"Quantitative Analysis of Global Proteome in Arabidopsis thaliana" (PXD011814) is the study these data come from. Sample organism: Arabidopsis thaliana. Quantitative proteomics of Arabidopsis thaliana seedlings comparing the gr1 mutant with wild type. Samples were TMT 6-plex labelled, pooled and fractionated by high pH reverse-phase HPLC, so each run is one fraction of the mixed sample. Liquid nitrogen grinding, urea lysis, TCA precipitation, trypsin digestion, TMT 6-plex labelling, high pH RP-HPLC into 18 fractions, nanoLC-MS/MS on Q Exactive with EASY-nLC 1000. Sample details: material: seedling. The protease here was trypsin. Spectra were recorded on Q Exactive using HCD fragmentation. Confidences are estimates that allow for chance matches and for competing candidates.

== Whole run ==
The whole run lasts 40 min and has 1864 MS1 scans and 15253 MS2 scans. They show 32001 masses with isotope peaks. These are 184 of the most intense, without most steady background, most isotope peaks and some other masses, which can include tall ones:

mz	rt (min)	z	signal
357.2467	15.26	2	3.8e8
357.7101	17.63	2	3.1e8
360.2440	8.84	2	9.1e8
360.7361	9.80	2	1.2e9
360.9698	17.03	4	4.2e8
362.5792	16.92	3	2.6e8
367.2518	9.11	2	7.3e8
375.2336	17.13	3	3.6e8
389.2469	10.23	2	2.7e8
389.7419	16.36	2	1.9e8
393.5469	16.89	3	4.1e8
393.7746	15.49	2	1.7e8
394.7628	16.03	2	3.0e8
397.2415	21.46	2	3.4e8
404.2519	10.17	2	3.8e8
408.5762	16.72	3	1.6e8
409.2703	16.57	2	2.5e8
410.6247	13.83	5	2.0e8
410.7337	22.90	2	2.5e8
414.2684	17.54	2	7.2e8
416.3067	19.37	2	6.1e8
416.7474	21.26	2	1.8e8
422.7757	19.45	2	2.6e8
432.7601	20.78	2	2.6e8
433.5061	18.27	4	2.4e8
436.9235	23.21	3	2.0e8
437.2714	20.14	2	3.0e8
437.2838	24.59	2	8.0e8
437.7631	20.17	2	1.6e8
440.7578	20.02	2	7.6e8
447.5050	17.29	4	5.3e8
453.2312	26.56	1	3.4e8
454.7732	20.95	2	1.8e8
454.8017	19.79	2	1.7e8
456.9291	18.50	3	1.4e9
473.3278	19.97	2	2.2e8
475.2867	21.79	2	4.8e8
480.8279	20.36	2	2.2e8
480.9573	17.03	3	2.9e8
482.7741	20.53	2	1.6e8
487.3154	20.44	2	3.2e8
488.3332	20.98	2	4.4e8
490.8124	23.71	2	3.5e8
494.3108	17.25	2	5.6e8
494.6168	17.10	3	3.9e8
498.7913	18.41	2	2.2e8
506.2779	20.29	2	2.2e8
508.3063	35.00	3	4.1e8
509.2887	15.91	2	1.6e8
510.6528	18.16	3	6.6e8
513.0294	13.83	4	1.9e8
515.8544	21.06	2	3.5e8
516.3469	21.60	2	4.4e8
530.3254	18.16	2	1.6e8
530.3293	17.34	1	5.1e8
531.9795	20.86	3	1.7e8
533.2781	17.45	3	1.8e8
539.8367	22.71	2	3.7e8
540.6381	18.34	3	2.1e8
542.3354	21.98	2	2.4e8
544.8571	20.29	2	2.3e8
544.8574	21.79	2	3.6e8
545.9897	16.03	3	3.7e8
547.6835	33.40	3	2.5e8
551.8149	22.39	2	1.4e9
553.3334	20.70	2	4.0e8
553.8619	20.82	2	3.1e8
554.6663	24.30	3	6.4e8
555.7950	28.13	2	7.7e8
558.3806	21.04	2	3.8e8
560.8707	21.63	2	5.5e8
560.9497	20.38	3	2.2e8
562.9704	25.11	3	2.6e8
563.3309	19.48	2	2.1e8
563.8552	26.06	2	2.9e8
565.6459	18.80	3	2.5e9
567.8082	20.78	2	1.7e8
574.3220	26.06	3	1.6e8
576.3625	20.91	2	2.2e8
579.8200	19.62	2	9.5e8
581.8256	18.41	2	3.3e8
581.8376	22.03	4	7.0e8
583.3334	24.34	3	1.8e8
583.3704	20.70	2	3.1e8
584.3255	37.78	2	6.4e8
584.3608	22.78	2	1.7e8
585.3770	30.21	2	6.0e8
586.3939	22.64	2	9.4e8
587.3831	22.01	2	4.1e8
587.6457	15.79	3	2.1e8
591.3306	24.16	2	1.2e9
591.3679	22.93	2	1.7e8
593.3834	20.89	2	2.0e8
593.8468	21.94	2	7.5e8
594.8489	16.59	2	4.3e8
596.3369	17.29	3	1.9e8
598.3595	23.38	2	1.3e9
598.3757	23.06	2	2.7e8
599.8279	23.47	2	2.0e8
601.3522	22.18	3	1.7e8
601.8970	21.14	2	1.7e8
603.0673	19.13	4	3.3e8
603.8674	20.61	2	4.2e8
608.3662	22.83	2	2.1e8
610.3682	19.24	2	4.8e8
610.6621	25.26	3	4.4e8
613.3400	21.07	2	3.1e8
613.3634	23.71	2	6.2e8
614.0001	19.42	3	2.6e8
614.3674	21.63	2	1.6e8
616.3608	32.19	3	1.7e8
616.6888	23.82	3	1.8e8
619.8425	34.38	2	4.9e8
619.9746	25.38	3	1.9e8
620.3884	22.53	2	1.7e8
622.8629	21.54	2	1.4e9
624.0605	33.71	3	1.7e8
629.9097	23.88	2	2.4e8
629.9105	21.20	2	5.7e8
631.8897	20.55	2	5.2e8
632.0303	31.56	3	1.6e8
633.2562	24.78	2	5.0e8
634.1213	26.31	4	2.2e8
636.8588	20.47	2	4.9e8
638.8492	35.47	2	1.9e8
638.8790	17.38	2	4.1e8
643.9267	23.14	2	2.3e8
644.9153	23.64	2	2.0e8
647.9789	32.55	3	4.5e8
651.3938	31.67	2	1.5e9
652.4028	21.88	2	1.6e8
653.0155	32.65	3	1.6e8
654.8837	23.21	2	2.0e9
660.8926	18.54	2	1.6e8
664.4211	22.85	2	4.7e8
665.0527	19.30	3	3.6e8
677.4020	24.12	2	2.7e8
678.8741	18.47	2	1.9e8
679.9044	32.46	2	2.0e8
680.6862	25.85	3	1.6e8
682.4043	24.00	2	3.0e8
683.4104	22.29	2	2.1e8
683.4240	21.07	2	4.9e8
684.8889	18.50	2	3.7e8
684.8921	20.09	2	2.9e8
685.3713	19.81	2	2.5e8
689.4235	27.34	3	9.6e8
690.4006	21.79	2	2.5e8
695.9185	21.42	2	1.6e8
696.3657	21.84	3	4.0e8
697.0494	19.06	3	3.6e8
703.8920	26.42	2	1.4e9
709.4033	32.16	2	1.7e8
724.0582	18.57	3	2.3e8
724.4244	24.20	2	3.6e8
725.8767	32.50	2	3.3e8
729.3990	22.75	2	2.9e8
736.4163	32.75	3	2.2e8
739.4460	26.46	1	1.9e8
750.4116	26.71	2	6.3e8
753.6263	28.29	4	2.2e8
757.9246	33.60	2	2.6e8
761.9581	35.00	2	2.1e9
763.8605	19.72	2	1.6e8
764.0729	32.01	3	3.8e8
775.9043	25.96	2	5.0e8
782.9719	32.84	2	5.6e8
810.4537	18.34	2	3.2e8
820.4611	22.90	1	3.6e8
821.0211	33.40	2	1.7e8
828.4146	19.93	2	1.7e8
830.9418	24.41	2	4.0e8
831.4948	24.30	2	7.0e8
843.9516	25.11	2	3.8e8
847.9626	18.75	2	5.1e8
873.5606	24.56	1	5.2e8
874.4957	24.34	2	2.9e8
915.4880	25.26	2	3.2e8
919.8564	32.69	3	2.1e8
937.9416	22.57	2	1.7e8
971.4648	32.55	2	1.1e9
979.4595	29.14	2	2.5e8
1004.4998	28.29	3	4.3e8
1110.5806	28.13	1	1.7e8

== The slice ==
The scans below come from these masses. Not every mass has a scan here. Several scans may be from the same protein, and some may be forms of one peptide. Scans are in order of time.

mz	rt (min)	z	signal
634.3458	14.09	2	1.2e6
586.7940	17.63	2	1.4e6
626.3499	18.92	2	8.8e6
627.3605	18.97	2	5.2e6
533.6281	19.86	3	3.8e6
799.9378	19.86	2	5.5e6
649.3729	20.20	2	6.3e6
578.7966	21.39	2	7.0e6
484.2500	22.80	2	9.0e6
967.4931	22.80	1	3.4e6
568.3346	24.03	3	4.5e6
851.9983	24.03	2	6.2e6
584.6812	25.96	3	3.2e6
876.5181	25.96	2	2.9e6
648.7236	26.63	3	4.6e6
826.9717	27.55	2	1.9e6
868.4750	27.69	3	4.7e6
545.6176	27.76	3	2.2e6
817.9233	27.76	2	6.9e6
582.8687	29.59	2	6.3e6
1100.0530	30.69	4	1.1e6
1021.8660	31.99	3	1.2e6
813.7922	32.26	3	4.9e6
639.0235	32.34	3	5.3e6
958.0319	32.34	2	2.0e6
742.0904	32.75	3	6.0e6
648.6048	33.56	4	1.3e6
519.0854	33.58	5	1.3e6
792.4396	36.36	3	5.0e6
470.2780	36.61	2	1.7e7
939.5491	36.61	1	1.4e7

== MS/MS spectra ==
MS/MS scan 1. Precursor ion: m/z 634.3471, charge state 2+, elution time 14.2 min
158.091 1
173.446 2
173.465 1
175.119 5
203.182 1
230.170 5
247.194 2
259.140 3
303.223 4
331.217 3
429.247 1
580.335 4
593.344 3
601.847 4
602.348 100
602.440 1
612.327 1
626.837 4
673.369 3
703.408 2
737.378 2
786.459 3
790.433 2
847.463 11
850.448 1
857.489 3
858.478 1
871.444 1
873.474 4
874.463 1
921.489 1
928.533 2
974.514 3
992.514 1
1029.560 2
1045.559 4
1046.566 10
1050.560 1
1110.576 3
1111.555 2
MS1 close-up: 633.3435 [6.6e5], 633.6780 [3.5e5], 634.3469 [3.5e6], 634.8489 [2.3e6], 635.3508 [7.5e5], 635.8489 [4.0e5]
Peak annotations:
- 158.091: y1-NH3
- 175.119: y1
- 230.170: intact tag
- 259.140: y2-NH3
- 303.223: a1
- 331.217: b1
- 602.348: prec-CH4SO++
- 673.369: b5-CH4SO
- 703.408: y7
- 737.378: b5
- 786.459: b6-CH4SO
- 790.433: y8
- 850.448: b6
- 857.489: b7-CH4SO
- 873.474: y9-CH4SO
- 921.489: b7
- 928.533: b8-CH4SO
- 974.514: b8-H2O
- 992.514: b8
Peptide call: (tmt)-TM(ox)STALAATR
Confidence: 90%
Protein: Sorbitol dehydrogenase (SDH, Q9FJ95)

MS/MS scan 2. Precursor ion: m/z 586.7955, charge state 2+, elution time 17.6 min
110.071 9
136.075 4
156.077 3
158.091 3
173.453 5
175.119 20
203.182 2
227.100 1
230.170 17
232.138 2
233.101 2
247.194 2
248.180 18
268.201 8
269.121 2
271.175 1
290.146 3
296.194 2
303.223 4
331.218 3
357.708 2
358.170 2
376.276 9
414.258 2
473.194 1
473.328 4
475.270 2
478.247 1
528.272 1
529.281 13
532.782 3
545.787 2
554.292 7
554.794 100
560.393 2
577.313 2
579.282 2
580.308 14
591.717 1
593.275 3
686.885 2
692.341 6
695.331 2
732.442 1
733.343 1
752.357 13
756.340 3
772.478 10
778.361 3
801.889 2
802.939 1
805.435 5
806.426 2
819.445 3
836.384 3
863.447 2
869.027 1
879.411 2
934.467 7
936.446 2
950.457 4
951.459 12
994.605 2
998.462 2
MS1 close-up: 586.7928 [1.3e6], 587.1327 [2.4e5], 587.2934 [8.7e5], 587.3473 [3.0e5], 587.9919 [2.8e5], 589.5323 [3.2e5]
Peak annotations:
- 136.075: imm(Y)
- 158.091: y1-NH3
- 175.119: y1
- 230.170: intact tag
- 303.223: a1
- 331.218: b1
- 478.247: b2
- 529.281: b3-CH4SO
- 554.794: prec-CH4SO++
- 580.308: y4
- 593.275: b3
- 692.341: b4-CH4SO
- 695.331: y5
- 756.340: b4
- 934.467: b6-CH4SO
- 998.462: b6
Peptide call: (tmt)-TM(ox)DYLER
Confidence: 98%
Protein: Eukaryotic translation initiation factor 3 subunit A (TIF3A1, Q9LD55)

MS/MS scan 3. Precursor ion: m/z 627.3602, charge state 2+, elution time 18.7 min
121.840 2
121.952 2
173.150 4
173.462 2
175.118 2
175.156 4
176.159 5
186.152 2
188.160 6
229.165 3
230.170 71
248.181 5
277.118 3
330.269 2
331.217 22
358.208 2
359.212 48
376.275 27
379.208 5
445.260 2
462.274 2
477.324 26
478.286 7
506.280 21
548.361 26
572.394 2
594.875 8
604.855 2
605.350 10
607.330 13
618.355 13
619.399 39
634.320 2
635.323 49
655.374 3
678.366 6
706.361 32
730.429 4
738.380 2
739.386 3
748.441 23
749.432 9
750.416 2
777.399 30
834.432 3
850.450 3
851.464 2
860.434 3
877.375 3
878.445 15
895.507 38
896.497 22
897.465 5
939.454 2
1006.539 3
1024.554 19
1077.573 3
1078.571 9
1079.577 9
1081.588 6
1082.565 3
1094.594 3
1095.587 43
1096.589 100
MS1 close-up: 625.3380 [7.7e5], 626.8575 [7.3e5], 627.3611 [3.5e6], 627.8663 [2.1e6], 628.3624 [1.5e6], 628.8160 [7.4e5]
Peak annotations:
- 230.170: intact tag
- 277.118: internal-FE
- 331.217: a1
- 359.212: b1
- 376.275: y1
- 477.324: y2
- 478.286: a2
- 506.280: b2
- 548.361: y3
- 607.330: a3
- 618.355: prec-H2O++
- 619.399: y4
- 635.323: b3
- 678.366: a4
- 706.361: b4
- 730.429: y5-H2O
- 748.441: y5
- 777.399: b5
- 850.450: a6
- 860.434: b6-H2O
- 878.445: b6
- 895.507: y6
Peptide call: (tmt)-EFEAATK(tmt)
Confidence: 99%
Protein: TSA1-like protein (NAI2, Q9LSB4) (or a close relative)

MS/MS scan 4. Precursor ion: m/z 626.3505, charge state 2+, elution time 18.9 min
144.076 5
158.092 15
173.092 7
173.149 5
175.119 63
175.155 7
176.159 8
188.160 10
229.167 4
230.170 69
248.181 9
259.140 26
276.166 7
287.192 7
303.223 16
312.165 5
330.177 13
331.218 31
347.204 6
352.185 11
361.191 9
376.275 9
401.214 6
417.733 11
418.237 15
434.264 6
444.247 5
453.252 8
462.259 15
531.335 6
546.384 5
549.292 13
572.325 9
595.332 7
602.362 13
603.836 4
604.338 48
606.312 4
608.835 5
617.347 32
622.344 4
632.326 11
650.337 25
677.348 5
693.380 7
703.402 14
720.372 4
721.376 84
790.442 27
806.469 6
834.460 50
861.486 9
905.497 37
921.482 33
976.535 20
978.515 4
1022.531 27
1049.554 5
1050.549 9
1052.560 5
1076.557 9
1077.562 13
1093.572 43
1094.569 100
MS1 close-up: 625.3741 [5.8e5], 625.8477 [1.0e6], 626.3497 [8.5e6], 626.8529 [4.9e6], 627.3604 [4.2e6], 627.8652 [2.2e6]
Against scan 1, this peptide measures about 15.99 Da lighter. The peaks in common include scan 1's b1, y1 and y8. Moved by the same mass: scan 1's b5 to 721.376, b6 to 834.460, b7 to 905.497, b8 to 976.535.
Peak annotations:
- 158.092: y1-NH3
- 173.092: internal-TA
- 175.119: y1
- 230.170: intact tag
- 259.140: y2-NH3
- 276.166: y2
- 303.223: a1
- 330.177: y3-NH3
- 331.218: b1
- 347.204: y3
- 401.214: y4-NH3
- 418.237: y4
- 434.264: a2
- 444.247: b2-H2O
- 462.259: b2
- 549.292: b3
- 602.362: y6
- 617.347: prec-H2O++
- 622.344: a4
- 632.326: b4-H2O
- 650.337: b4
- 693.380: a5
- 721.376: b5
- 790.442: y8
- 806.469: a6
- 834.460: b6
- 905.497: b7
- 921.482: y9
- 976.535: b8
Peptide call: (tmt)-TMSTALAATR
Confidence: 99%
Protein: Sorbitol dehydrogenase (SDH, Q9FJ95)

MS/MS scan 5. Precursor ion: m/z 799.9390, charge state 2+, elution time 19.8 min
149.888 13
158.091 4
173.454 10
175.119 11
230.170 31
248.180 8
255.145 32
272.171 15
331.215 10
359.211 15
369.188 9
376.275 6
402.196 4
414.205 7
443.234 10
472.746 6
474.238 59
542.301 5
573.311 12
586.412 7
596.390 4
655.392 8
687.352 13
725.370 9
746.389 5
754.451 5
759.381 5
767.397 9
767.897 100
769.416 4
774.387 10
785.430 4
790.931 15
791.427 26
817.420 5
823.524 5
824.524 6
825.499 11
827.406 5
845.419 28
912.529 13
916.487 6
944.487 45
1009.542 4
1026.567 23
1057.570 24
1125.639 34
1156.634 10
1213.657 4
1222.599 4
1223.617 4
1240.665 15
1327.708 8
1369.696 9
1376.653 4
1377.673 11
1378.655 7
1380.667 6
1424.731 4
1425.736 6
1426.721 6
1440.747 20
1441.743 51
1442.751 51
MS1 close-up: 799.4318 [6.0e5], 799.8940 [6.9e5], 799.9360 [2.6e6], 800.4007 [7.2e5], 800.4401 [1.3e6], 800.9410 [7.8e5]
Peak annotations:
- 158.091: y1-NH3
- 175.119: y1
- 230.170: intact tag
- 255.145: y2-NH3
- 272.171: y2
- 331.215: a1
- 359.211: b1
- 369.188: y3-NH3
- 443.234: y4
- 474.238: b2
- 542.301: y5
- 573.311: b3
- 655.392: y6
- 687.352: b4
- 746.389: a5
- 754.451: y7
- 774.387: b5
- 790.931: prec-H2O++
- 791.427: prec-NH3++
- 817.420: a6
- 825.499: y8
- 827.406: b6-H2O
- 845.419: b6
- 912.529: y9
- 916.487: a7
- 944.487: b7
- 1009.542: y10-NH3
- 1026.567: y10
- 1057.570: b8
- 1125.639: y11
- 1156.634: b9
- 1213.657: b10
- 1223.617: y12-NH3
- 1240.665: y12
- 1327.708: b11
- 1424.731: b12
- 1425.736: b12 isotope
Peptide call: (tmt)-EDVNSAVIVGNPR
Confidence: 99%
Protein: Phenylalanine--tRNA ligase beta subunit, cytoplasmic (At1g72550, Q9SGE9)

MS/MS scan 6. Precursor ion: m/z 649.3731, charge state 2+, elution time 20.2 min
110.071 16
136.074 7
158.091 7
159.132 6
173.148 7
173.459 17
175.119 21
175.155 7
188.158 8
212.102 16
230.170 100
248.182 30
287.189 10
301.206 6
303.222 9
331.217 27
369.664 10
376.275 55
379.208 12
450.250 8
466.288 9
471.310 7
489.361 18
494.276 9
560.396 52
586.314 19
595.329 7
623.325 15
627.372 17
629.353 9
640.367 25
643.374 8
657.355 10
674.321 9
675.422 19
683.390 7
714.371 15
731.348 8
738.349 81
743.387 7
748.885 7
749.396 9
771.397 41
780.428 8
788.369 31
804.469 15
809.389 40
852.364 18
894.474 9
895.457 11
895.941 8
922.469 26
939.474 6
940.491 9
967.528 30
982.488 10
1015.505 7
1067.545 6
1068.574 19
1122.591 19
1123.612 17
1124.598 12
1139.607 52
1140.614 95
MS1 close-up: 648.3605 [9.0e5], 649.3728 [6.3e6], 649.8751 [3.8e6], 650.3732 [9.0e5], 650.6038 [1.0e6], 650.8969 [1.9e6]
Peak annotations:
- 136.074: imm(Y)
- 230.170: intact tag
- 303.222: a1
- 331.217: b1
- 376.275: y1
- 466.288: a2
- 489.361: y2
- 494.276: b2
- 560.396: y3
- 595.329: a3
- 623.325: b3
- 640.367: prec-H2O++
- 675.422: y4
- 738.349: b4
- 804.469: y5
- 809.389: b5
- 894.474: a6
- 922.469: b6
- 967.528: y6
Peptide call: (tmt)-TYEDAIK(tmt)
Confidence: 99%
Protein: Leucine-rich repeat receptor protein kinase HPCA1 (HPCA1, Q8GZ99)
Further peaks fit a co-eluting peptide: (tmt)-GGQGGAGGPGGLGGPM(ox)DFGR (3+, m/z 649.65): y1 175.119, y3 379.208, b5 586.314, b6 657.355, b7 714.371, b8 771.397, y8 852.364, b11 982.488

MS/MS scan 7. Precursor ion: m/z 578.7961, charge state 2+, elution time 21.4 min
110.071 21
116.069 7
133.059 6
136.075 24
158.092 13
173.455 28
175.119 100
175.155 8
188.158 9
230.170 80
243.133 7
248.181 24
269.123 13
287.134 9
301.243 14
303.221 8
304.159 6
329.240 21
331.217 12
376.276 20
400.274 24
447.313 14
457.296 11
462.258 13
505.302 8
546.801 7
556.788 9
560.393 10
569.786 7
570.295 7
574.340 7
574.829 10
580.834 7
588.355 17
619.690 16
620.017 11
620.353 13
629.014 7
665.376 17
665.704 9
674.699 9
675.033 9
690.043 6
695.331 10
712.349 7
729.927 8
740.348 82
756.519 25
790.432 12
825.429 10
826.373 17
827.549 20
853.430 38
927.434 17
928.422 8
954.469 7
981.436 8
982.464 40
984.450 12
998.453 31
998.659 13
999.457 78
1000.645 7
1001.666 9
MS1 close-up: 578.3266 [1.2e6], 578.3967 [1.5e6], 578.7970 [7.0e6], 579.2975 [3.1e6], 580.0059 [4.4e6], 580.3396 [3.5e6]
Relative to scan 2, the neutral mass is about 16.00 Da lighter. The peaks in common include scan 2's b1, y1 and y5. Shifted by that mass: scan 2's b2 to 462.258, b4 to 740.348, b6 to 982.464.
Peak annotations:
- 136.075: imm(Y)
- 158.092: y1-NH3
- 175.119: y1
- 230.170: intact tag
- 287.134: y2-NH3
- 303.221: a1
- 304.159: y2
- 331.217: b1
- 462.258: b2
- 569.786: prec-H2O++
- 695.331: y5
- 712.349: a4
- 740.348: b4
- 826.373: y6
- 853.430: b5
- 982.464: b6
Peptide call: (tmt)-TMDYLER
Confidence: 90%
Protein: Eukaryotic translation initiation factor 3 subunit A (TIF3A1, Q9LD55)

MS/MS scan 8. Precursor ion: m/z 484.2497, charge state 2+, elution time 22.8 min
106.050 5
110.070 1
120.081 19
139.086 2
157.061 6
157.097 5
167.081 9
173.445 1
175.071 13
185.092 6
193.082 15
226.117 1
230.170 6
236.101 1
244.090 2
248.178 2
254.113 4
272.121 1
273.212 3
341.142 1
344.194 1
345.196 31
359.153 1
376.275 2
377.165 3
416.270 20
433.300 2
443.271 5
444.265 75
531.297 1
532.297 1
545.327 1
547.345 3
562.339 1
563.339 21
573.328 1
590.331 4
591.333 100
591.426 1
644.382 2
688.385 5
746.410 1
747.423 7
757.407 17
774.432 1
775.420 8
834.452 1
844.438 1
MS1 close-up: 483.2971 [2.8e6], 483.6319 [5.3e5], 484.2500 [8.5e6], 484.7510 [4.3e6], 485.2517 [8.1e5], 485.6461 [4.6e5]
Peak annotations:
- 106.050: y1
- 120.081: imm(F)
- 157.097: internal-PS-CO
- 167.081: internal-PS-H2O
- 175.071: y2-H2O
- 185.092: internal-PS
- 193.082: y2
- 230.170: intact tag
- 254.113: internal-PSS-H2O
- 272.121: internal-PSS
- 344.194: internal-VFP
- 345.196: b1
- 359.153: y4-H2O
- 377.165: y4
- 416.270: a2
- 444.265: b2
- 563.339: a3
- 573.328: b3-H2O
- 591.333: b3
- 688.385: b4
- 747.423: a5
- 757.407: b5-H2O
- 775.420: b5
- 844.438: b6-H2O
Peptide call: (tmt)-DVFPSSS
Confidence: 99%
Protein: hypothetical protein (At1g75460, A0A178W5M9)

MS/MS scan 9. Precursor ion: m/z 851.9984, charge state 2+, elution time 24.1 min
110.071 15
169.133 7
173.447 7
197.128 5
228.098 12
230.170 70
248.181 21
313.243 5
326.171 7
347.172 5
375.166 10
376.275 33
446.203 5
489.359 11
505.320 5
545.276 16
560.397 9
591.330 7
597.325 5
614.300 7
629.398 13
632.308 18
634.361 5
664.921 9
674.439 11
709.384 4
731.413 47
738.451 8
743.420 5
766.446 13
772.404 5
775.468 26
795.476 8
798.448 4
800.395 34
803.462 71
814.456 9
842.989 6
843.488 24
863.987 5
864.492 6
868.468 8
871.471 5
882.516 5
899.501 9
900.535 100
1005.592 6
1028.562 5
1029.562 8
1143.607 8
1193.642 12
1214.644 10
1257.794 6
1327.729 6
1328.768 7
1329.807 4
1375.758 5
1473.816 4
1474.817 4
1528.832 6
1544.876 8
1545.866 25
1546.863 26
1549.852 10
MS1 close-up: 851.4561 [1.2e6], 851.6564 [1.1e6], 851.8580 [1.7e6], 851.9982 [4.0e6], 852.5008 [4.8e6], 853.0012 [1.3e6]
Peak annotations:
- 228.098: b2
- 230.170: intact tag
- 347.172: a3
- 375.166: b3
- 376.275: y1
- 446.203: b4
- 489.359: y2
- 560.397: y3
- 629.398: y7++
- 664.921: y8++
- 674.439: y4
- 738.451: y9++
- 775.468: a5
- 795.476: y10++
- 803.462: b5
- 842.989: prec-H2O++
- 843.488: prec-NH3++
- 900.535: y6
- 1029.562: b7
- 1143.607: b8
- 1214.644: b9
- 1257.794: y7
- 1327.729: b10
Peptide call: (ac)-ANFAK(tmt)PENALK(tmt)
Confidence: 99%
Protein: Eukaryotic translation initiation factor 3 subunit A (TIF3A1, Q9LD55)

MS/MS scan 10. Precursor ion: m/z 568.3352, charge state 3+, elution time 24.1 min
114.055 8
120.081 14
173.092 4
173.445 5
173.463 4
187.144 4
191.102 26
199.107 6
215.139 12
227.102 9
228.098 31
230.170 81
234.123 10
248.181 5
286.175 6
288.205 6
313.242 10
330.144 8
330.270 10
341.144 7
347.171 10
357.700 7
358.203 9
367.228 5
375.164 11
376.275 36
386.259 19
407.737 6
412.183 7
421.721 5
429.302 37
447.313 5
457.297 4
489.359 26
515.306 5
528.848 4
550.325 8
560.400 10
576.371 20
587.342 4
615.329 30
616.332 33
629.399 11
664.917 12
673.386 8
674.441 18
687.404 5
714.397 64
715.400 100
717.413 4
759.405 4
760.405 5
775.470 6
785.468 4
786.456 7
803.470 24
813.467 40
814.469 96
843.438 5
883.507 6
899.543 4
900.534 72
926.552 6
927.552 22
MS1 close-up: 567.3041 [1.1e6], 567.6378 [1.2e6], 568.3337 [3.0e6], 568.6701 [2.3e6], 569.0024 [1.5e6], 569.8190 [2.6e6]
The same neutral mass as scan 9, at another charge and at about the same time. Shared peaks include that scan's b3, y1, y2, y3, y4, y6, y7++ and y8++.
Peak annotations:
- 114.055: b1
- 120.081: imm(F)
- 228.098: b2
- 230.170: intact tag
- 341.144: internal-PEN
- 347.171: a3
- 375.164: b3
- 376.275: y1
- 412.183: internal-PENA
- 489.359: y2
- 560.400: y3
- 576.371: internal-FAK(tmt)
- 629.399: y7++
- 664.917: y8++
- 674.441: y4
- 785.468: y5-H2O
- 786.456: y5-NH3
- 883.507: y6-NH3
- 900.534: y6
Peptide call: (ac)-ANFAK(tmt)PENALK(tmt)
Confidence: 99%
Protein: Eukaryotic translation initiation factor 3 subunit A (TIF3A1, Q9LD55)

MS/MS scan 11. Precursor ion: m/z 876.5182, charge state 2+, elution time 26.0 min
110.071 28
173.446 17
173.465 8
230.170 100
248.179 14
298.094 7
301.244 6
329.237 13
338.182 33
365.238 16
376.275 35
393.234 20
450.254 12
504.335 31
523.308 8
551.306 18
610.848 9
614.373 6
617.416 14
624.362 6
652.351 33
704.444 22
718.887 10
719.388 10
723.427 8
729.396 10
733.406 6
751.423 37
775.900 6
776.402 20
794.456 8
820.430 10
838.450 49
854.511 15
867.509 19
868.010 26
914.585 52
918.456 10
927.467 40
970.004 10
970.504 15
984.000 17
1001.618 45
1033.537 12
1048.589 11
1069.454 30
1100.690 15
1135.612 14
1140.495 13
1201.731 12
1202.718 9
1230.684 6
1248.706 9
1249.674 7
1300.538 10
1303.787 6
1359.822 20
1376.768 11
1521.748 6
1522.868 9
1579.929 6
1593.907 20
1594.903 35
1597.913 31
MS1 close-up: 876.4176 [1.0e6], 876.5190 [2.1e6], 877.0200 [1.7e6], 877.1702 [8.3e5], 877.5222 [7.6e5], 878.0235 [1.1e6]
Peak annotations:
- 230.170: intact tag
- 365.238: a1
- 376.275: y1
- 393.234: b1
- 450.254: b2
- 504.335: y2
- 523.308: a3
- 551.306: b3
- 617.416: y3
- 652.351: b4
- 704.444: y4
- 723.427: a5
- 733.406: b5-H2O
- 751.423: b5
- 820.430: b6-H2O
- 838.450: b6
- 867.509: prec-H2O++
- 868.010: prec-NH3++
- 914.585: y6
- 1001.618: y7
- 1048.589: b8
- 1100.690: y8
- 1135.612: b9
- 1201.731: y9
- 1230.684: b10-H2O
- 1248.706: b10
- 1359.822: y11
- 1376.768: b11
Peptide call: (tmt)-YGTTVSPLSIQK(tmt)
Confidence: 99%
Protein: Probable glutathione peroxidase 5 (GPX5, Q9LYB4)

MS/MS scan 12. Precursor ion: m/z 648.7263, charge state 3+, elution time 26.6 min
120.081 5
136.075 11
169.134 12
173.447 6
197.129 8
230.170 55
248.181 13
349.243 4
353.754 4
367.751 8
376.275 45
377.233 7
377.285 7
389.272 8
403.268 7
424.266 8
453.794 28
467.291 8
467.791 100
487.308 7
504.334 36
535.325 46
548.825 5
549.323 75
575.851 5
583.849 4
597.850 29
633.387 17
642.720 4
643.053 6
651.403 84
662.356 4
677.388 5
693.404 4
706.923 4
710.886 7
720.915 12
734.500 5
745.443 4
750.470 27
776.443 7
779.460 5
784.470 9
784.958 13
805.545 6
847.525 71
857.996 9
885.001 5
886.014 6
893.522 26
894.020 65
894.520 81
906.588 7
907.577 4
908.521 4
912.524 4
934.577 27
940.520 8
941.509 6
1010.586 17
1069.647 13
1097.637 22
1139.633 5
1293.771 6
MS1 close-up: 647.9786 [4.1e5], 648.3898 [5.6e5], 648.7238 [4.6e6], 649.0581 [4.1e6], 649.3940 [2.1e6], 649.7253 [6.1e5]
Peak annotations:
- 120.081: imm(F)
- 136.075: imm(Y)
- 169.134: internal-PV-CO
- 197.129: internal-PV
- 230.170: intact tag
- 349.243: a1
- 367.751: b2++
- 376.275: y1
- 403.268: b3++
- 424.266: y5++
- 467.791: b4++
- 487.308: y2-NH3
- 504.334: y2
- 549.323: b5++
- 597.850: b6++
- 642.720: prec-H2O+++
- 643.053: prec-NH3+++
- 651.403: y3
- 720.915: b8++
- 734.500: b2
- 750.470: y4
- 784.470: y9++
- 847.525: y5
- 934.577: b4
- 1010.586: y6
- 1069.647: a5
- 1097.637: b5
- 1139.633: y7
- 1293.771: b7
Peptide call: (tmt)-FK(tmt)AEYPVFQK(tmt)
Confidence: 99%
Protein: Probable glutathione peroxidase 5 (GPX5, Q9LYB4) (or a close relative)

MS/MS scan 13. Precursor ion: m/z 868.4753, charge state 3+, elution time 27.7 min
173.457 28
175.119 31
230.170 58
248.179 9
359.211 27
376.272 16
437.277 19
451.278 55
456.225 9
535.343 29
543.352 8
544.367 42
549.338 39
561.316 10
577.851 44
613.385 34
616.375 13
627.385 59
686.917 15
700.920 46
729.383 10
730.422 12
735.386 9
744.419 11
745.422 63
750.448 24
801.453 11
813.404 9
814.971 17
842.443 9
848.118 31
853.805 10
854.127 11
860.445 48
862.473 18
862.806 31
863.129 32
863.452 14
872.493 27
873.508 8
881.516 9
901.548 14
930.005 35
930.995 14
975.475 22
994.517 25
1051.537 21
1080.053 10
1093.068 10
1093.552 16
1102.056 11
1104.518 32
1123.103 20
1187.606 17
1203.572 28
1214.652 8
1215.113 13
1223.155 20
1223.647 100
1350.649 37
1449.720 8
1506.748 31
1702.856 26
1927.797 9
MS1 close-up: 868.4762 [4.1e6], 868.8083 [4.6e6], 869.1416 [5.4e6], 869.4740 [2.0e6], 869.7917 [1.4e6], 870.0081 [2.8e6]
Peak annotations:
- 175.119: y1
- 230.170: intact tag
- 359.211: b1
- 451.278: b5++
- 549.338: b7++
- 577.851: b8++
- 616.375: y5
- 627.385: b9++
- 700.920: b10++
- 745.422: y6
- 750.448: b11++
- 814.971: b12++
- 842.443: y7-H2O
- 860.445: y7
- 862.473: prec-H2O+++
- 862.806: prec-NH3+++
- 872.493: b13++
- 901.548: b5
- 930.005: b14++
- 975.475: y8
- 994.517: b15++
- 1051.537: b16++
- 1093.068: b17-H2O++
- 1093.552: b17-NH3++
- 1102.056: b17++
- 1104.518: y9
- 1123.103: y19++
- 1203.572: y10
- 1350.649: y11
- 1449.720: y12
- 1506.748: y13
- 1702.856: y15
Peptide call: (tmt)-EGGAK(tmt)PVGVFVEDDENTILR
Confidence: 99%
Protein: N-(5'-phosphoribosyl)anthranilate isomerase 3, chloroplastic (PAI3, Q8LPI9) (or a close relative)

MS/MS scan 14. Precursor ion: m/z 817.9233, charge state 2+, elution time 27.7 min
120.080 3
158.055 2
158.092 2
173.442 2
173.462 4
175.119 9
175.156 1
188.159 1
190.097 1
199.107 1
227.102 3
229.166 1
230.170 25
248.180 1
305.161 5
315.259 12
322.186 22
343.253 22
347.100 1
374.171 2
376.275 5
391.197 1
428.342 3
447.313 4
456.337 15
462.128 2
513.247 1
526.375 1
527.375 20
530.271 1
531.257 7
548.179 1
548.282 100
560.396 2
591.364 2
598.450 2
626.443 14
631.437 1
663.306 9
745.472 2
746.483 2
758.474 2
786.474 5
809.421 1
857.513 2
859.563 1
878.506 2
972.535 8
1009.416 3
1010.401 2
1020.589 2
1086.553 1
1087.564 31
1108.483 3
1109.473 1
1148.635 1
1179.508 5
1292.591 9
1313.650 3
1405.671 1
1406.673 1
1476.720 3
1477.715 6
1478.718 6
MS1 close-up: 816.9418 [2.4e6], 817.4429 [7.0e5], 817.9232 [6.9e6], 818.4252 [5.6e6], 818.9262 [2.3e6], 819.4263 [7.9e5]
Peak annotations:
- 120.080: imm(F)
- 158.092: y1-NH3
- 175.119: y1
- 199.107: internal-PE-CO
- 227.102: internal-PE
- 230.170: intact tag
- 305.161: y2-NH3
- 315.259: a1
- 322.186: y2
- 343.253: b1
- 347.100: internal-C(cam)AD
- 374.171: internal-PEF
- 428.342: a2
- 456.337: b2
- 462.128: internal-C(cam)ADD
- 527.375: b3
- 530.271: y4-H2O
- 531.257: y4-NH3
- 548.282: y4
- 598.450: a4
- 626.443: b4
- 663.306: y5
- 758.474: a5
- 786.474: b5
- 857.513: b6
- 972.535: b7
- 1087.564: b8
- 1179.508: y10
- 1292.591: y11
- 1313.650: b10
Peptide call: (tmt)-IIAVC(cam)ADDPEFR
Confidence: 99%
Protein: Soluble inorganic pyrophosphatase 2 (PPA2, P21216)

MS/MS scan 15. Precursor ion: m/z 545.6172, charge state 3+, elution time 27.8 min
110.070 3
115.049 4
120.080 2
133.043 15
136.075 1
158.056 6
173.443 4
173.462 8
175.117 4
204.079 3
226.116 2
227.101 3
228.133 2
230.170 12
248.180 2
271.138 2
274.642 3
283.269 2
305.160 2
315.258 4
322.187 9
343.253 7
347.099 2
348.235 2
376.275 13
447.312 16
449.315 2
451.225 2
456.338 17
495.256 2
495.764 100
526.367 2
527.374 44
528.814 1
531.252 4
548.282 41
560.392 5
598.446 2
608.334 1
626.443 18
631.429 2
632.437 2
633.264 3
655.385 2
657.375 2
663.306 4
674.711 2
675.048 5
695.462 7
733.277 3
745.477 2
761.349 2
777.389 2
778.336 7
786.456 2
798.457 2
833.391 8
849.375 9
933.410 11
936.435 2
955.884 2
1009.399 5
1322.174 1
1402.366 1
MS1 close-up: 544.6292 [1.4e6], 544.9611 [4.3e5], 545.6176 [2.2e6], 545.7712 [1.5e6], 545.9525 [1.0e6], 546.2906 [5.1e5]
The same neutral mass as scan 14, in a different charge state and at about the same time. The peaks in common include scan 14's b1, b2, b3, b4, y1, y2, y4 and y5.
Peak annotations:
- 120.080: imm(F)
- 133.043: imm(C(cam))
- 175.117: y1
- 226.116: y3++
- 230.170: intact tag
- 274.642: y4++
- 305.160: y2-NH3
- 315.258: a1
- 322.187: y2
- 343.253: b1
- 347.099: internal-C(cam)AD
- 451.225: y3
- 456.338: b2
- 527.374: b3
- 531.252: y4-NH3
- 548.282: y4
- 598.446: a4
- 626.443: b4
- 663.306: y5
- 778.336: y6
- 849.375: y7
- 1009.399: y8
Peptide call: (tmt)-IIAVC(cam)ADDPEFR
Confidence: 99%
Protein: Soluble inorganic pyrophosphatase 2 (PPA2, P21216)

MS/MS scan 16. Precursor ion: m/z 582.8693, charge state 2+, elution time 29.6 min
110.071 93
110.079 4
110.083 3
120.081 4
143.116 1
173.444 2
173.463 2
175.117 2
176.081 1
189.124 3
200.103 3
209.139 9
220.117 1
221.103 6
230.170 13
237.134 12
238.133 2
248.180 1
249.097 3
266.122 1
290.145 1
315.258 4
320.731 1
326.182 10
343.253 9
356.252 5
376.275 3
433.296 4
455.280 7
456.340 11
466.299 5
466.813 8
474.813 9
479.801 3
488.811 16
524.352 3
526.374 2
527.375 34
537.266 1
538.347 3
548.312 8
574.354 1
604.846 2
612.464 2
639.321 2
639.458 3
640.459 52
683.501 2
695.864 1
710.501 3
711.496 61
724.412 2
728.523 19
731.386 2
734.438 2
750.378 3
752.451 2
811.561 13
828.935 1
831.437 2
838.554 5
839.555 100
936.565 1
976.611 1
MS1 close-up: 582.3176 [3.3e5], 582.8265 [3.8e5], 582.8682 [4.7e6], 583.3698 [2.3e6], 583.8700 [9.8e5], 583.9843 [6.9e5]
Peak annotations:
- 110.071: imm(H)
- 189.124: y2
- 200.103: internal-AQ
- 209.139: internal-HV-CO
- 230.170: intact tag
- 237.134: internal-HV
- 266.122: internal-QH
- 315.258: a1
- 326.182: y3
- 343.253: b1
- 456.340: b2
- 479.801: b7-H2O++
- 488.811: b7++
- 527.375: b3
- 538.347: b8++
- 574.354: prec-NH3++
- 612.464: a4
- 640.459: b4
- 683.501: a5
- 711.496: b5
- 811.561: a6
- 839.555: b6
- 976.611: b7
Peptide call: (tmt)-ILALAQHVA
Confidence: 99%
Protein: Large ribosomal subunit protein uL14mz (HLP, Q93Z17)

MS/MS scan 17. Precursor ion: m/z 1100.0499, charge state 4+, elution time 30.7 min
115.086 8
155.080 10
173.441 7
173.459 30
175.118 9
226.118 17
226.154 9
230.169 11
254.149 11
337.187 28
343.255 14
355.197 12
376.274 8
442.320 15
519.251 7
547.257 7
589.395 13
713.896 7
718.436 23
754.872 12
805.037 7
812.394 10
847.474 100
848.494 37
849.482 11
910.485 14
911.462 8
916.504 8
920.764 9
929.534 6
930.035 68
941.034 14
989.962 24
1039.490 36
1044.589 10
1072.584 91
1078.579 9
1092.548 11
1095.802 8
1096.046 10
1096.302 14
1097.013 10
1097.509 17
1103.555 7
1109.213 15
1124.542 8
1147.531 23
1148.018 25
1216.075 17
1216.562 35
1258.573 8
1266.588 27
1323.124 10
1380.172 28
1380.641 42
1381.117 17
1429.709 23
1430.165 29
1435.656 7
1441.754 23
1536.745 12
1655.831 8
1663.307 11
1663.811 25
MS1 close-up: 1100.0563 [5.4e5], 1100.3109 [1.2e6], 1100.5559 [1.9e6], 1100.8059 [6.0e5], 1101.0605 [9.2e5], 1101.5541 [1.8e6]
Peak annotations:
- 155.080: internal-PG
- 175.118: y1
- 226.118: internal-PQ
- 230.169: intact tag
- 254.149: internal-PGV
- 343.255: b1
- 355.197: internal-PGVT
- 442.320: b2
- 519.251: y4
- 589.395: b3
- 718.436: b4
- 754.872: y13++
- 812.394: y14++
- 847.474: b5
- 989.962: y17++
- 1039.490: y18++
- 1044.589: a7
- 1072.584: b7
- 1095.802: prec-NH3++++
- 1096.046: prec-NH3++++ isotope
- 1096.302: prec-NH3++++ 2nd isotope
- 1097.013: y19++
- 1097.509: y19++ isotope
- 1109.213: y30+++
- 1147.531: y20++
- 1216.075: y21++
- 1266.588: y22++
- 1323.124: y23++
- 1380.172: y24++
- 1429.709: y25++
- 1536.745: y27++
- 1663.307: y30++
- 1663.811: y30++ isotope
Peptide call: (tmt)-IVFEEPQPGVTIVNLTHTDVPEEDRYGNATVVENTER
Confidence: 90%
Protein: Aha1 domain-containing protein (MEC18.18, Q9LHL7)

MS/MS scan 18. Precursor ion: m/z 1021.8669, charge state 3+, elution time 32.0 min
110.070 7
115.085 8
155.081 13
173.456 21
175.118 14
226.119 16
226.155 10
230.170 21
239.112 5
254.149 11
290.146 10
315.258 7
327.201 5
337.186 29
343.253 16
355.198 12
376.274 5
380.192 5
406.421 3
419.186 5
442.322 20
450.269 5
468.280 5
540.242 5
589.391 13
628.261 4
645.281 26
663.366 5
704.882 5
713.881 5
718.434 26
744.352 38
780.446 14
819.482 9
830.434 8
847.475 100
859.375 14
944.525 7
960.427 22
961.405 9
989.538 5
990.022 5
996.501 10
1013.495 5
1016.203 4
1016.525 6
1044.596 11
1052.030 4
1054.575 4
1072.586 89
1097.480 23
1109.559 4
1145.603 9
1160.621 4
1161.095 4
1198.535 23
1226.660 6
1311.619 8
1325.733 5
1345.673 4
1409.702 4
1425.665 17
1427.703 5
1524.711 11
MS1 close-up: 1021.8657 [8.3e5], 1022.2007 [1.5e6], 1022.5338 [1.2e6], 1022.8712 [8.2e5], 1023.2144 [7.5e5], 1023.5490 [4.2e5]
Against scan 17, the neutral mass is about 1333.59 Da lighter. The peaks in common include that scan's b1, b2, b3, b4, b5, b7 and y1. Moved by the same mass, divided by the ion's charge: scan 17's y30++ to 996.501 (y18++ here).
Peak annotations:
- 110.070: imm(H)
- 155.081: internal-PG
- 175.118: y1
- 226.119: internal-PQ
- 230.170: intact tag
- 239.112: internal-TH
- 254.149: internal-PGV
- 290.146: y2
- 315.258: a1
- 327.201: internal-IVN
- 343.253: b1
- 355.198: internal-PGVT
- 380.192: internal-PQPG
- 419.186: y3
- 442.322: b2
- 468.280: internal-PGVTI
- 540.242: y9-H2O++
- 589.391: b3
- 628.261: y5-NH3
- 645.281: y5
- 718.434: b4
- 744.352: y6
- 819.482: a5
- 847.475: b5
- 859.375: y7
- 944.525: b6
- 960.427: y8
- 996.501: y18++
- 1016.203: prec-NH3+++
- 1044.596: a7
- 1052.030: y19-NH3++
- 1054.575: b7-H2O
- 1072.586: b7
- 1097.480: y9
- 1160.621: b19++
- 1198.535: y10
- 1226.660: b9
- 1311.619: y11
- 1325.733: b10
- 1425.665: y12
- 1524.711: y13
Peptide call: (tmt)-IVFEEPQPGVTIVNLTHTDVPEEDR
Confidence: 99%
Protein: Aha1 domain-containing protein (MEC18.18, Q9LHL7)

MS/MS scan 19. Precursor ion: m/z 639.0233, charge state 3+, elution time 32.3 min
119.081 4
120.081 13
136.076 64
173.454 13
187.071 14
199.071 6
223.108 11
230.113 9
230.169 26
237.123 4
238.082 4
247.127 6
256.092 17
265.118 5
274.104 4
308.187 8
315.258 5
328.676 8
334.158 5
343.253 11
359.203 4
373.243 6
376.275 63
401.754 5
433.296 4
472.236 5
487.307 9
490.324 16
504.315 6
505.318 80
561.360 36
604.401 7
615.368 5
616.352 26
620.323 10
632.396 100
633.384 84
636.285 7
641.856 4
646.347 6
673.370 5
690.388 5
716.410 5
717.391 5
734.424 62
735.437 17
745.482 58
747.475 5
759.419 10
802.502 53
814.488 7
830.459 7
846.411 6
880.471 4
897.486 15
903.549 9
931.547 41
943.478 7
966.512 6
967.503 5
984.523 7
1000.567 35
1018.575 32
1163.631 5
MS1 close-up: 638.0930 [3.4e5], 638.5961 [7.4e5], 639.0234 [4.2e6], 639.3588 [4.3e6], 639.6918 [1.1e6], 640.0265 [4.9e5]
Peak annotations:
- 120.081: imm(F)
- 136.076: imm(Y)
- 187.071: internal-GE
- 230.113: internal-TQ
- 230.169: intact tag
- 237.123: internal-YT-CO
- 256.092: internal-GES-H2O
- 265.118: internal-YT
- 274.104: internal-GES
- 308.187: y3-H2O++
- 315.258: a1
- 343.253: b1
- 359.203: y4-NH3++
- 376.275: y1
- 487.307: y2-H2O
- 490.324: b2
- 505.318: y2
- 561.360: b3
- 604.401: a4
- 615.368: y3-H2O
- 616.352: y3-NH3
- 632.396: b4
- 716.410: y4-H2O
- 717.391: y4-NH3
- 734.424: y4
- 745.482: b5
- 802.502: b6
- 897.486: y5
- 903.549: a7
- 931.547: b7
- 966.512: y6-H2O
- 984.523: y6
- 1000.567: b8-H2O
- 1018.575: b8
- 1163.631: b9-H2O
Peptide call: (tmt)-LFAALGESYTQEK(tmt)
Confidence: 99%
Protein: Phenylalanine--tRNA ligase beta subunit, cytoplasmic (At1g72550, Q9SGE9)

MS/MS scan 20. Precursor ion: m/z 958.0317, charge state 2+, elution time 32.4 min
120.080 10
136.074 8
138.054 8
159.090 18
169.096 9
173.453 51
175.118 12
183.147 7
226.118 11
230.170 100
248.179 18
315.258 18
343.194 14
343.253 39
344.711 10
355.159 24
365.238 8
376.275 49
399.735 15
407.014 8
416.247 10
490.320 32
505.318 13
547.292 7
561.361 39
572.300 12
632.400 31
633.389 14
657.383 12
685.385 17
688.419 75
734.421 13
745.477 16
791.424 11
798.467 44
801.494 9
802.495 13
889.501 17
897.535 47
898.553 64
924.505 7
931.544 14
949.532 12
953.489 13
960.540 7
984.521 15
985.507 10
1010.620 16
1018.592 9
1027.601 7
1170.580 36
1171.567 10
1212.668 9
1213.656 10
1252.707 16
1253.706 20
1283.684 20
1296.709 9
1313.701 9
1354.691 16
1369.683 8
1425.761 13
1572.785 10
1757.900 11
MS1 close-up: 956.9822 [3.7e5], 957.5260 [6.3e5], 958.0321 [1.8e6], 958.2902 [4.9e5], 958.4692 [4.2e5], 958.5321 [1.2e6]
Same neutral mass as scan 19, at another charge and at about the same time. Recurring here: that scan's b5, b6, b7, b8, y1, y2, y4 and y6.
Peak annotations:
- 120.080: imm(F)
- 136.074: imm(Y)
- 230.170: intact tag
- 315.258: a1
- 343.253: b1
- 376.275: y1
- 490.320: b2
- 505.318: y2
- 561.361: b3
- 632.400: b4
- 633.389: y3
- 734.421: y4
- 745.477: b5
- 802.495: b6
- 931.544: b7
- 949.532: prec-NH3++
- 984.521: y6
- 1018.592: b8
- 1170.580: y8
- 1283.684: y9
- 1354.691: y10
- 1425.761: y11
- 1572.785: y12
Peptide call: (tmt)-LFAALGESYTQEK(tmt)
Confidence: 99%
Protein: Phenylalanine--tRNA ligase beta subunit, cytoplasmic (At1g72550, Q9SGE9)

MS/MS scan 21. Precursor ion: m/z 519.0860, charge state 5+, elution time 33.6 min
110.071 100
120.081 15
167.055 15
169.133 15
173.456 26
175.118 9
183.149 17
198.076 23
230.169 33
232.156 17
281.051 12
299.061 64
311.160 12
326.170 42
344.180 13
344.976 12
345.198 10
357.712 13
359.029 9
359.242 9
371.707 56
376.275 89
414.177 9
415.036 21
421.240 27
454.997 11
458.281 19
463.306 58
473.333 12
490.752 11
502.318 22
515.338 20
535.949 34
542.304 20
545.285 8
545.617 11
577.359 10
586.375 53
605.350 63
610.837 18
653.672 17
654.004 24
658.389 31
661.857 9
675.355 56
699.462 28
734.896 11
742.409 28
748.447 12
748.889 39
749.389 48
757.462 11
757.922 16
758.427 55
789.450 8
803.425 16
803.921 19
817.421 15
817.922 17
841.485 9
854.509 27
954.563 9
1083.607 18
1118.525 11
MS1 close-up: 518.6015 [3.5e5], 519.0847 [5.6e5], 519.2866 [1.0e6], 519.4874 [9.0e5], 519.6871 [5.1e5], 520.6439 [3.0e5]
Peak annotations:
- 110.071: imm(H)
- 120.081: imm(F)
- 230.169: intact tag
- 232.156: y2++
- 326.170: internal-PLD
- 345.198: b1
- 371.707: b4++
- 376.275: y1
- 414.177: internal-HEF
- 421.240: b5++
- 458.281: b2
- 463.306: y2
- 502.318: y3-H2O
- 542.304: b7++
- 545.285: b11+++
- 545.617: b11+++ isotope
- 577.359: a3
- 605.350: b3
- 610.837: b8++
- 653.672: b14+++
- 654.004: b14+++ isotope
- 675.355: b9++
- 742.409: b4
- 748.447: y5
- 748.889: b10++
- 749.389: b10++ isotope
- 817.421: b11++
- 817.922: b11++ isotope
- 841.485: b5
- 954.563: b6
- 1083.607: b7
Peptide call: (tmt)-DLFHVLEHEFHPLDLGSK(tmt)
Confidence: 99%
Protein: Eukaryotic translation initiation factor 3 subunit A (TIF3A1, Q9LD55)

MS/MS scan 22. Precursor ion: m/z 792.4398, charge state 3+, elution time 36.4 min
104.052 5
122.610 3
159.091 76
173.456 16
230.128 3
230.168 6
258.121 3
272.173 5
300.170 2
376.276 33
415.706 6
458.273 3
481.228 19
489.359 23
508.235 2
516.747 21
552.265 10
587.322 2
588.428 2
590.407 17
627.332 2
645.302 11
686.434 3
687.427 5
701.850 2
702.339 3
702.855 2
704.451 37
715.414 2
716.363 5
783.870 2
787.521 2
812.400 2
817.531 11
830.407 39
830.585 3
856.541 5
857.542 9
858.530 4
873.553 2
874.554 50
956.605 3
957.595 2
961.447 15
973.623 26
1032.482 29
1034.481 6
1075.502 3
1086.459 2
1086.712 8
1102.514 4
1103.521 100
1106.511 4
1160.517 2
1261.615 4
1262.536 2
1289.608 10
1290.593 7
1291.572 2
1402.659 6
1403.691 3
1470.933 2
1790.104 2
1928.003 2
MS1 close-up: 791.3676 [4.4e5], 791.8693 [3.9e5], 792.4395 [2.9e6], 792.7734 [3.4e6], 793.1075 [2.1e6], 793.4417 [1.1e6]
Peak annotations:
- 104.052: imm(M)
- 159.091: imm(W)
- 230.128: internal-AW-CO
- 230.168: intact tag
- 258.121: internal-AW
- 272.173: internal-WL-CO
- 300.170: internal-WL
- 376.276: y1
- 489.359: y2
- 587.322: b3
- 590.407: y3
- 686.434: y4-H2O
- 687.427: y4-NH3
- 704.451: y4
- 716.363: b4
- 812.400: b5-H2O
- 817.531: y5
- 830.407: b5
- 856.541: y6-H2O
- 874.554: y6
- 956.605: y7-NH3
- 961.447: b6
- 973.623: y7
- 1032.482: b7
- 1086.712: y8
- 1103.521: b8
- 1289.608: b9
Peptide call: (tmt)-VEEENMAAWLVGINTLK(tmt)
Confidence: 99%
Protein: Sorbitol dehydrogenase (SDH, Q9FJ95)

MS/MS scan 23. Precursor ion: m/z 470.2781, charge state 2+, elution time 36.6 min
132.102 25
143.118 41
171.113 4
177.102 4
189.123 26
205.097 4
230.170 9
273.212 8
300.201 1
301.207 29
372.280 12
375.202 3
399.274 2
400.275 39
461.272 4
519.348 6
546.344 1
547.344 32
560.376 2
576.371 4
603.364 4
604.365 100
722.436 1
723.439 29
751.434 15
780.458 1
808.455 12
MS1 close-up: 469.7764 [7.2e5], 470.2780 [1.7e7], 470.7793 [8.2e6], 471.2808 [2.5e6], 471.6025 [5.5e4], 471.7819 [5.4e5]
Peak annotations:
- 132.102: y1
- 171.113: y2-H2O
- 177.102: internal-FG-CO
- 189.123: y2
- 205.097: internal-FG
- 230.170: intact tag
- 273.212: a1
- 301.207: b1
- 372.280: a2
- 375.202: y4-H2O
- 400.275: b2
- 461.272: prec-H2O++
- 519.348: a3
- 547.344: b3
- 576.371: a4
- 604.365: b4
- 723.439: a5
- 751.434: b5
- 780.458: a6
- 808.455: b6
Peptide call: (tmt)-AVFGFGI
Confidence: 99%
Protein: Aha1 domain-containing protein (MEC18.18, Q9LHL7)

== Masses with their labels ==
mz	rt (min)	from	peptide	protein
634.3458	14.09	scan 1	(tmt)-TM(ox)STALAATR	SDH
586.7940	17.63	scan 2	(tmt)-TM(ox)DYLER	TIF3A1
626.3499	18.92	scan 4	(tmt)-TMSTALAATR	SDH
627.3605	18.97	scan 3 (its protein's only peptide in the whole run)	(tmt)-EFEAATK(tmt)	NAI2 (or a close relative) (rests on one peptide)
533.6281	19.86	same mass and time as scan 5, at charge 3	(tmt)-EDVNSAVIVGNPR	At1g72550
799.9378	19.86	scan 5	(tmt)-EDVNSAVIVGNPR	At1g72550
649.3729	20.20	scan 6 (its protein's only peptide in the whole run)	(tmt)-TYEDAIK(tmt)	HPCA1 (rests on one peptide)
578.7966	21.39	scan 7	(tmt)-TMDYLER	TIF3A1
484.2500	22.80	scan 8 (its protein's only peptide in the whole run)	(tmt)-DVFPSSS	hypothetical protein (A0A178W5M9) (rests on one peptide)
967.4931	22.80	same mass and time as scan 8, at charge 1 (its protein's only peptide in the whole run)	(tmt)-DVFPSSS	hypothetical protein (A0A178W5M9) (rests on one peptide)
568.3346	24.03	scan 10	(ac)-ANFAK(tmt)PENALK(tmt)	TIF3A1
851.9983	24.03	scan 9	(ac)-ANFAK(tmt)PENALK(tmt)	TIF3A1
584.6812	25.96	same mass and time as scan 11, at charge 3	(tmt)-YGTTVSPLSIQK(tmt)	GPX5
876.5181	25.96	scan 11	(tmt)-YGTTVSPLSIQK(tmt)	GPX5
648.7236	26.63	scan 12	(tmt)-FK(tmt)AEYPVFQK(tmt)	GPX5 (or a close relative)
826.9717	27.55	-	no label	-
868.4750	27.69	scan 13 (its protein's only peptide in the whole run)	(tmt)-EGGAK(tmt)PVGVFVEDDENTILR	PAI3 (or a close relative) (rests on one peptide)
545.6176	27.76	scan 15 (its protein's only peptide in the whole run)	(tmt)-IIAVC(cam)ADDPEFR	PPA2 (rests on one peptide)
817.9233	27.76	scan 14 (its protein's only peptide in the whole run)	(tmt)-IIAVC(cam)ADDPEFR	PPA2 (rests on one peptide)
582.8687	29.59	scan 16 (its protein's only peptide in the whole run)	(tmt)-ILALAQHVA	HLP (rests on one peptide)
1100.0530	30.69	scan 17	(tmt)-IVFEEPQPGVTIVNLTHTDVPEEDRYGNATVVENTER	MEC18.18
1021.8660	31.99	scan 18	(tmt)-IVFEEPQPGVTIVNLTHTDVPEEDR	MEC18.18
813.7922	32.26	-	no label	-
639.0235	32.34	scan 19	(tmt)-LFAALGESYTQEK(tmt)	At1g72550
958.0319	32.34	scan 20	(tmt)-LFAALGESYTQEK(tmt)	At1g72550
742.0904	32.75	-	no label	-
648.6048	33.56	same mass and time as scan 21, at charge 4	(tmt)-DLFHVLEHEFHPLDLGSK(tmt)	TIF3A1
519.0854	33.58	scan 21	(tmt)-DLFHVLEHEFHPLDLGSK(tmt)	TIF3A1
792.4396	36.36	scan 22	(tmt)-VEEENMAAWLVGINTLK(tmt)	SDH
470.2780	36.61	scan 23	(tmt)-AVFGFGI	MEC18.18
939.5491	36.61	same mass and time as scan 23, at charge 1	(tmt)-AVFGFGI	MEC18.18

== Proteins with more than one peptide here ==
- Scans 1, 4 and 22: 2 peptides of Sorbitol dehydrogenase (SDH, Q9FJ95). These scans cover residues 14-30 and 267-276 of its 364 residues.
- Scans 2, 7, 9, 10 and 21: 3 peptides of Eukaryotic translation initiation factor 3 subunit A (TIF3A1, Q9LD55). These scans cover residues 2-12, 396-413 and 687-693 of its 987 residues.
- Scans 5, 19 and 20: 2 peptides of Phenylalanine--tRNA ligase beta subunit, cytoplasmic (At1g72550, Q9SGE9). These scans cover residues 11-23 and 431-443 of its 598 residues.
- Scans 11 and 12: 2 peptides of Probable glutathione peroxidase 5 (GPX5, Q9LYB4). These scans cover residues 97-106 and 152-163 of its 173 residues. 1 of the peptides could also come from a close relative.
- Scans 17, 18 and 23: 3 peptides of Aha1 domain-containing protein (MEC18.18, Q9LHL7). These scans cover residues 306-342 and 354-360 of its 360 residues.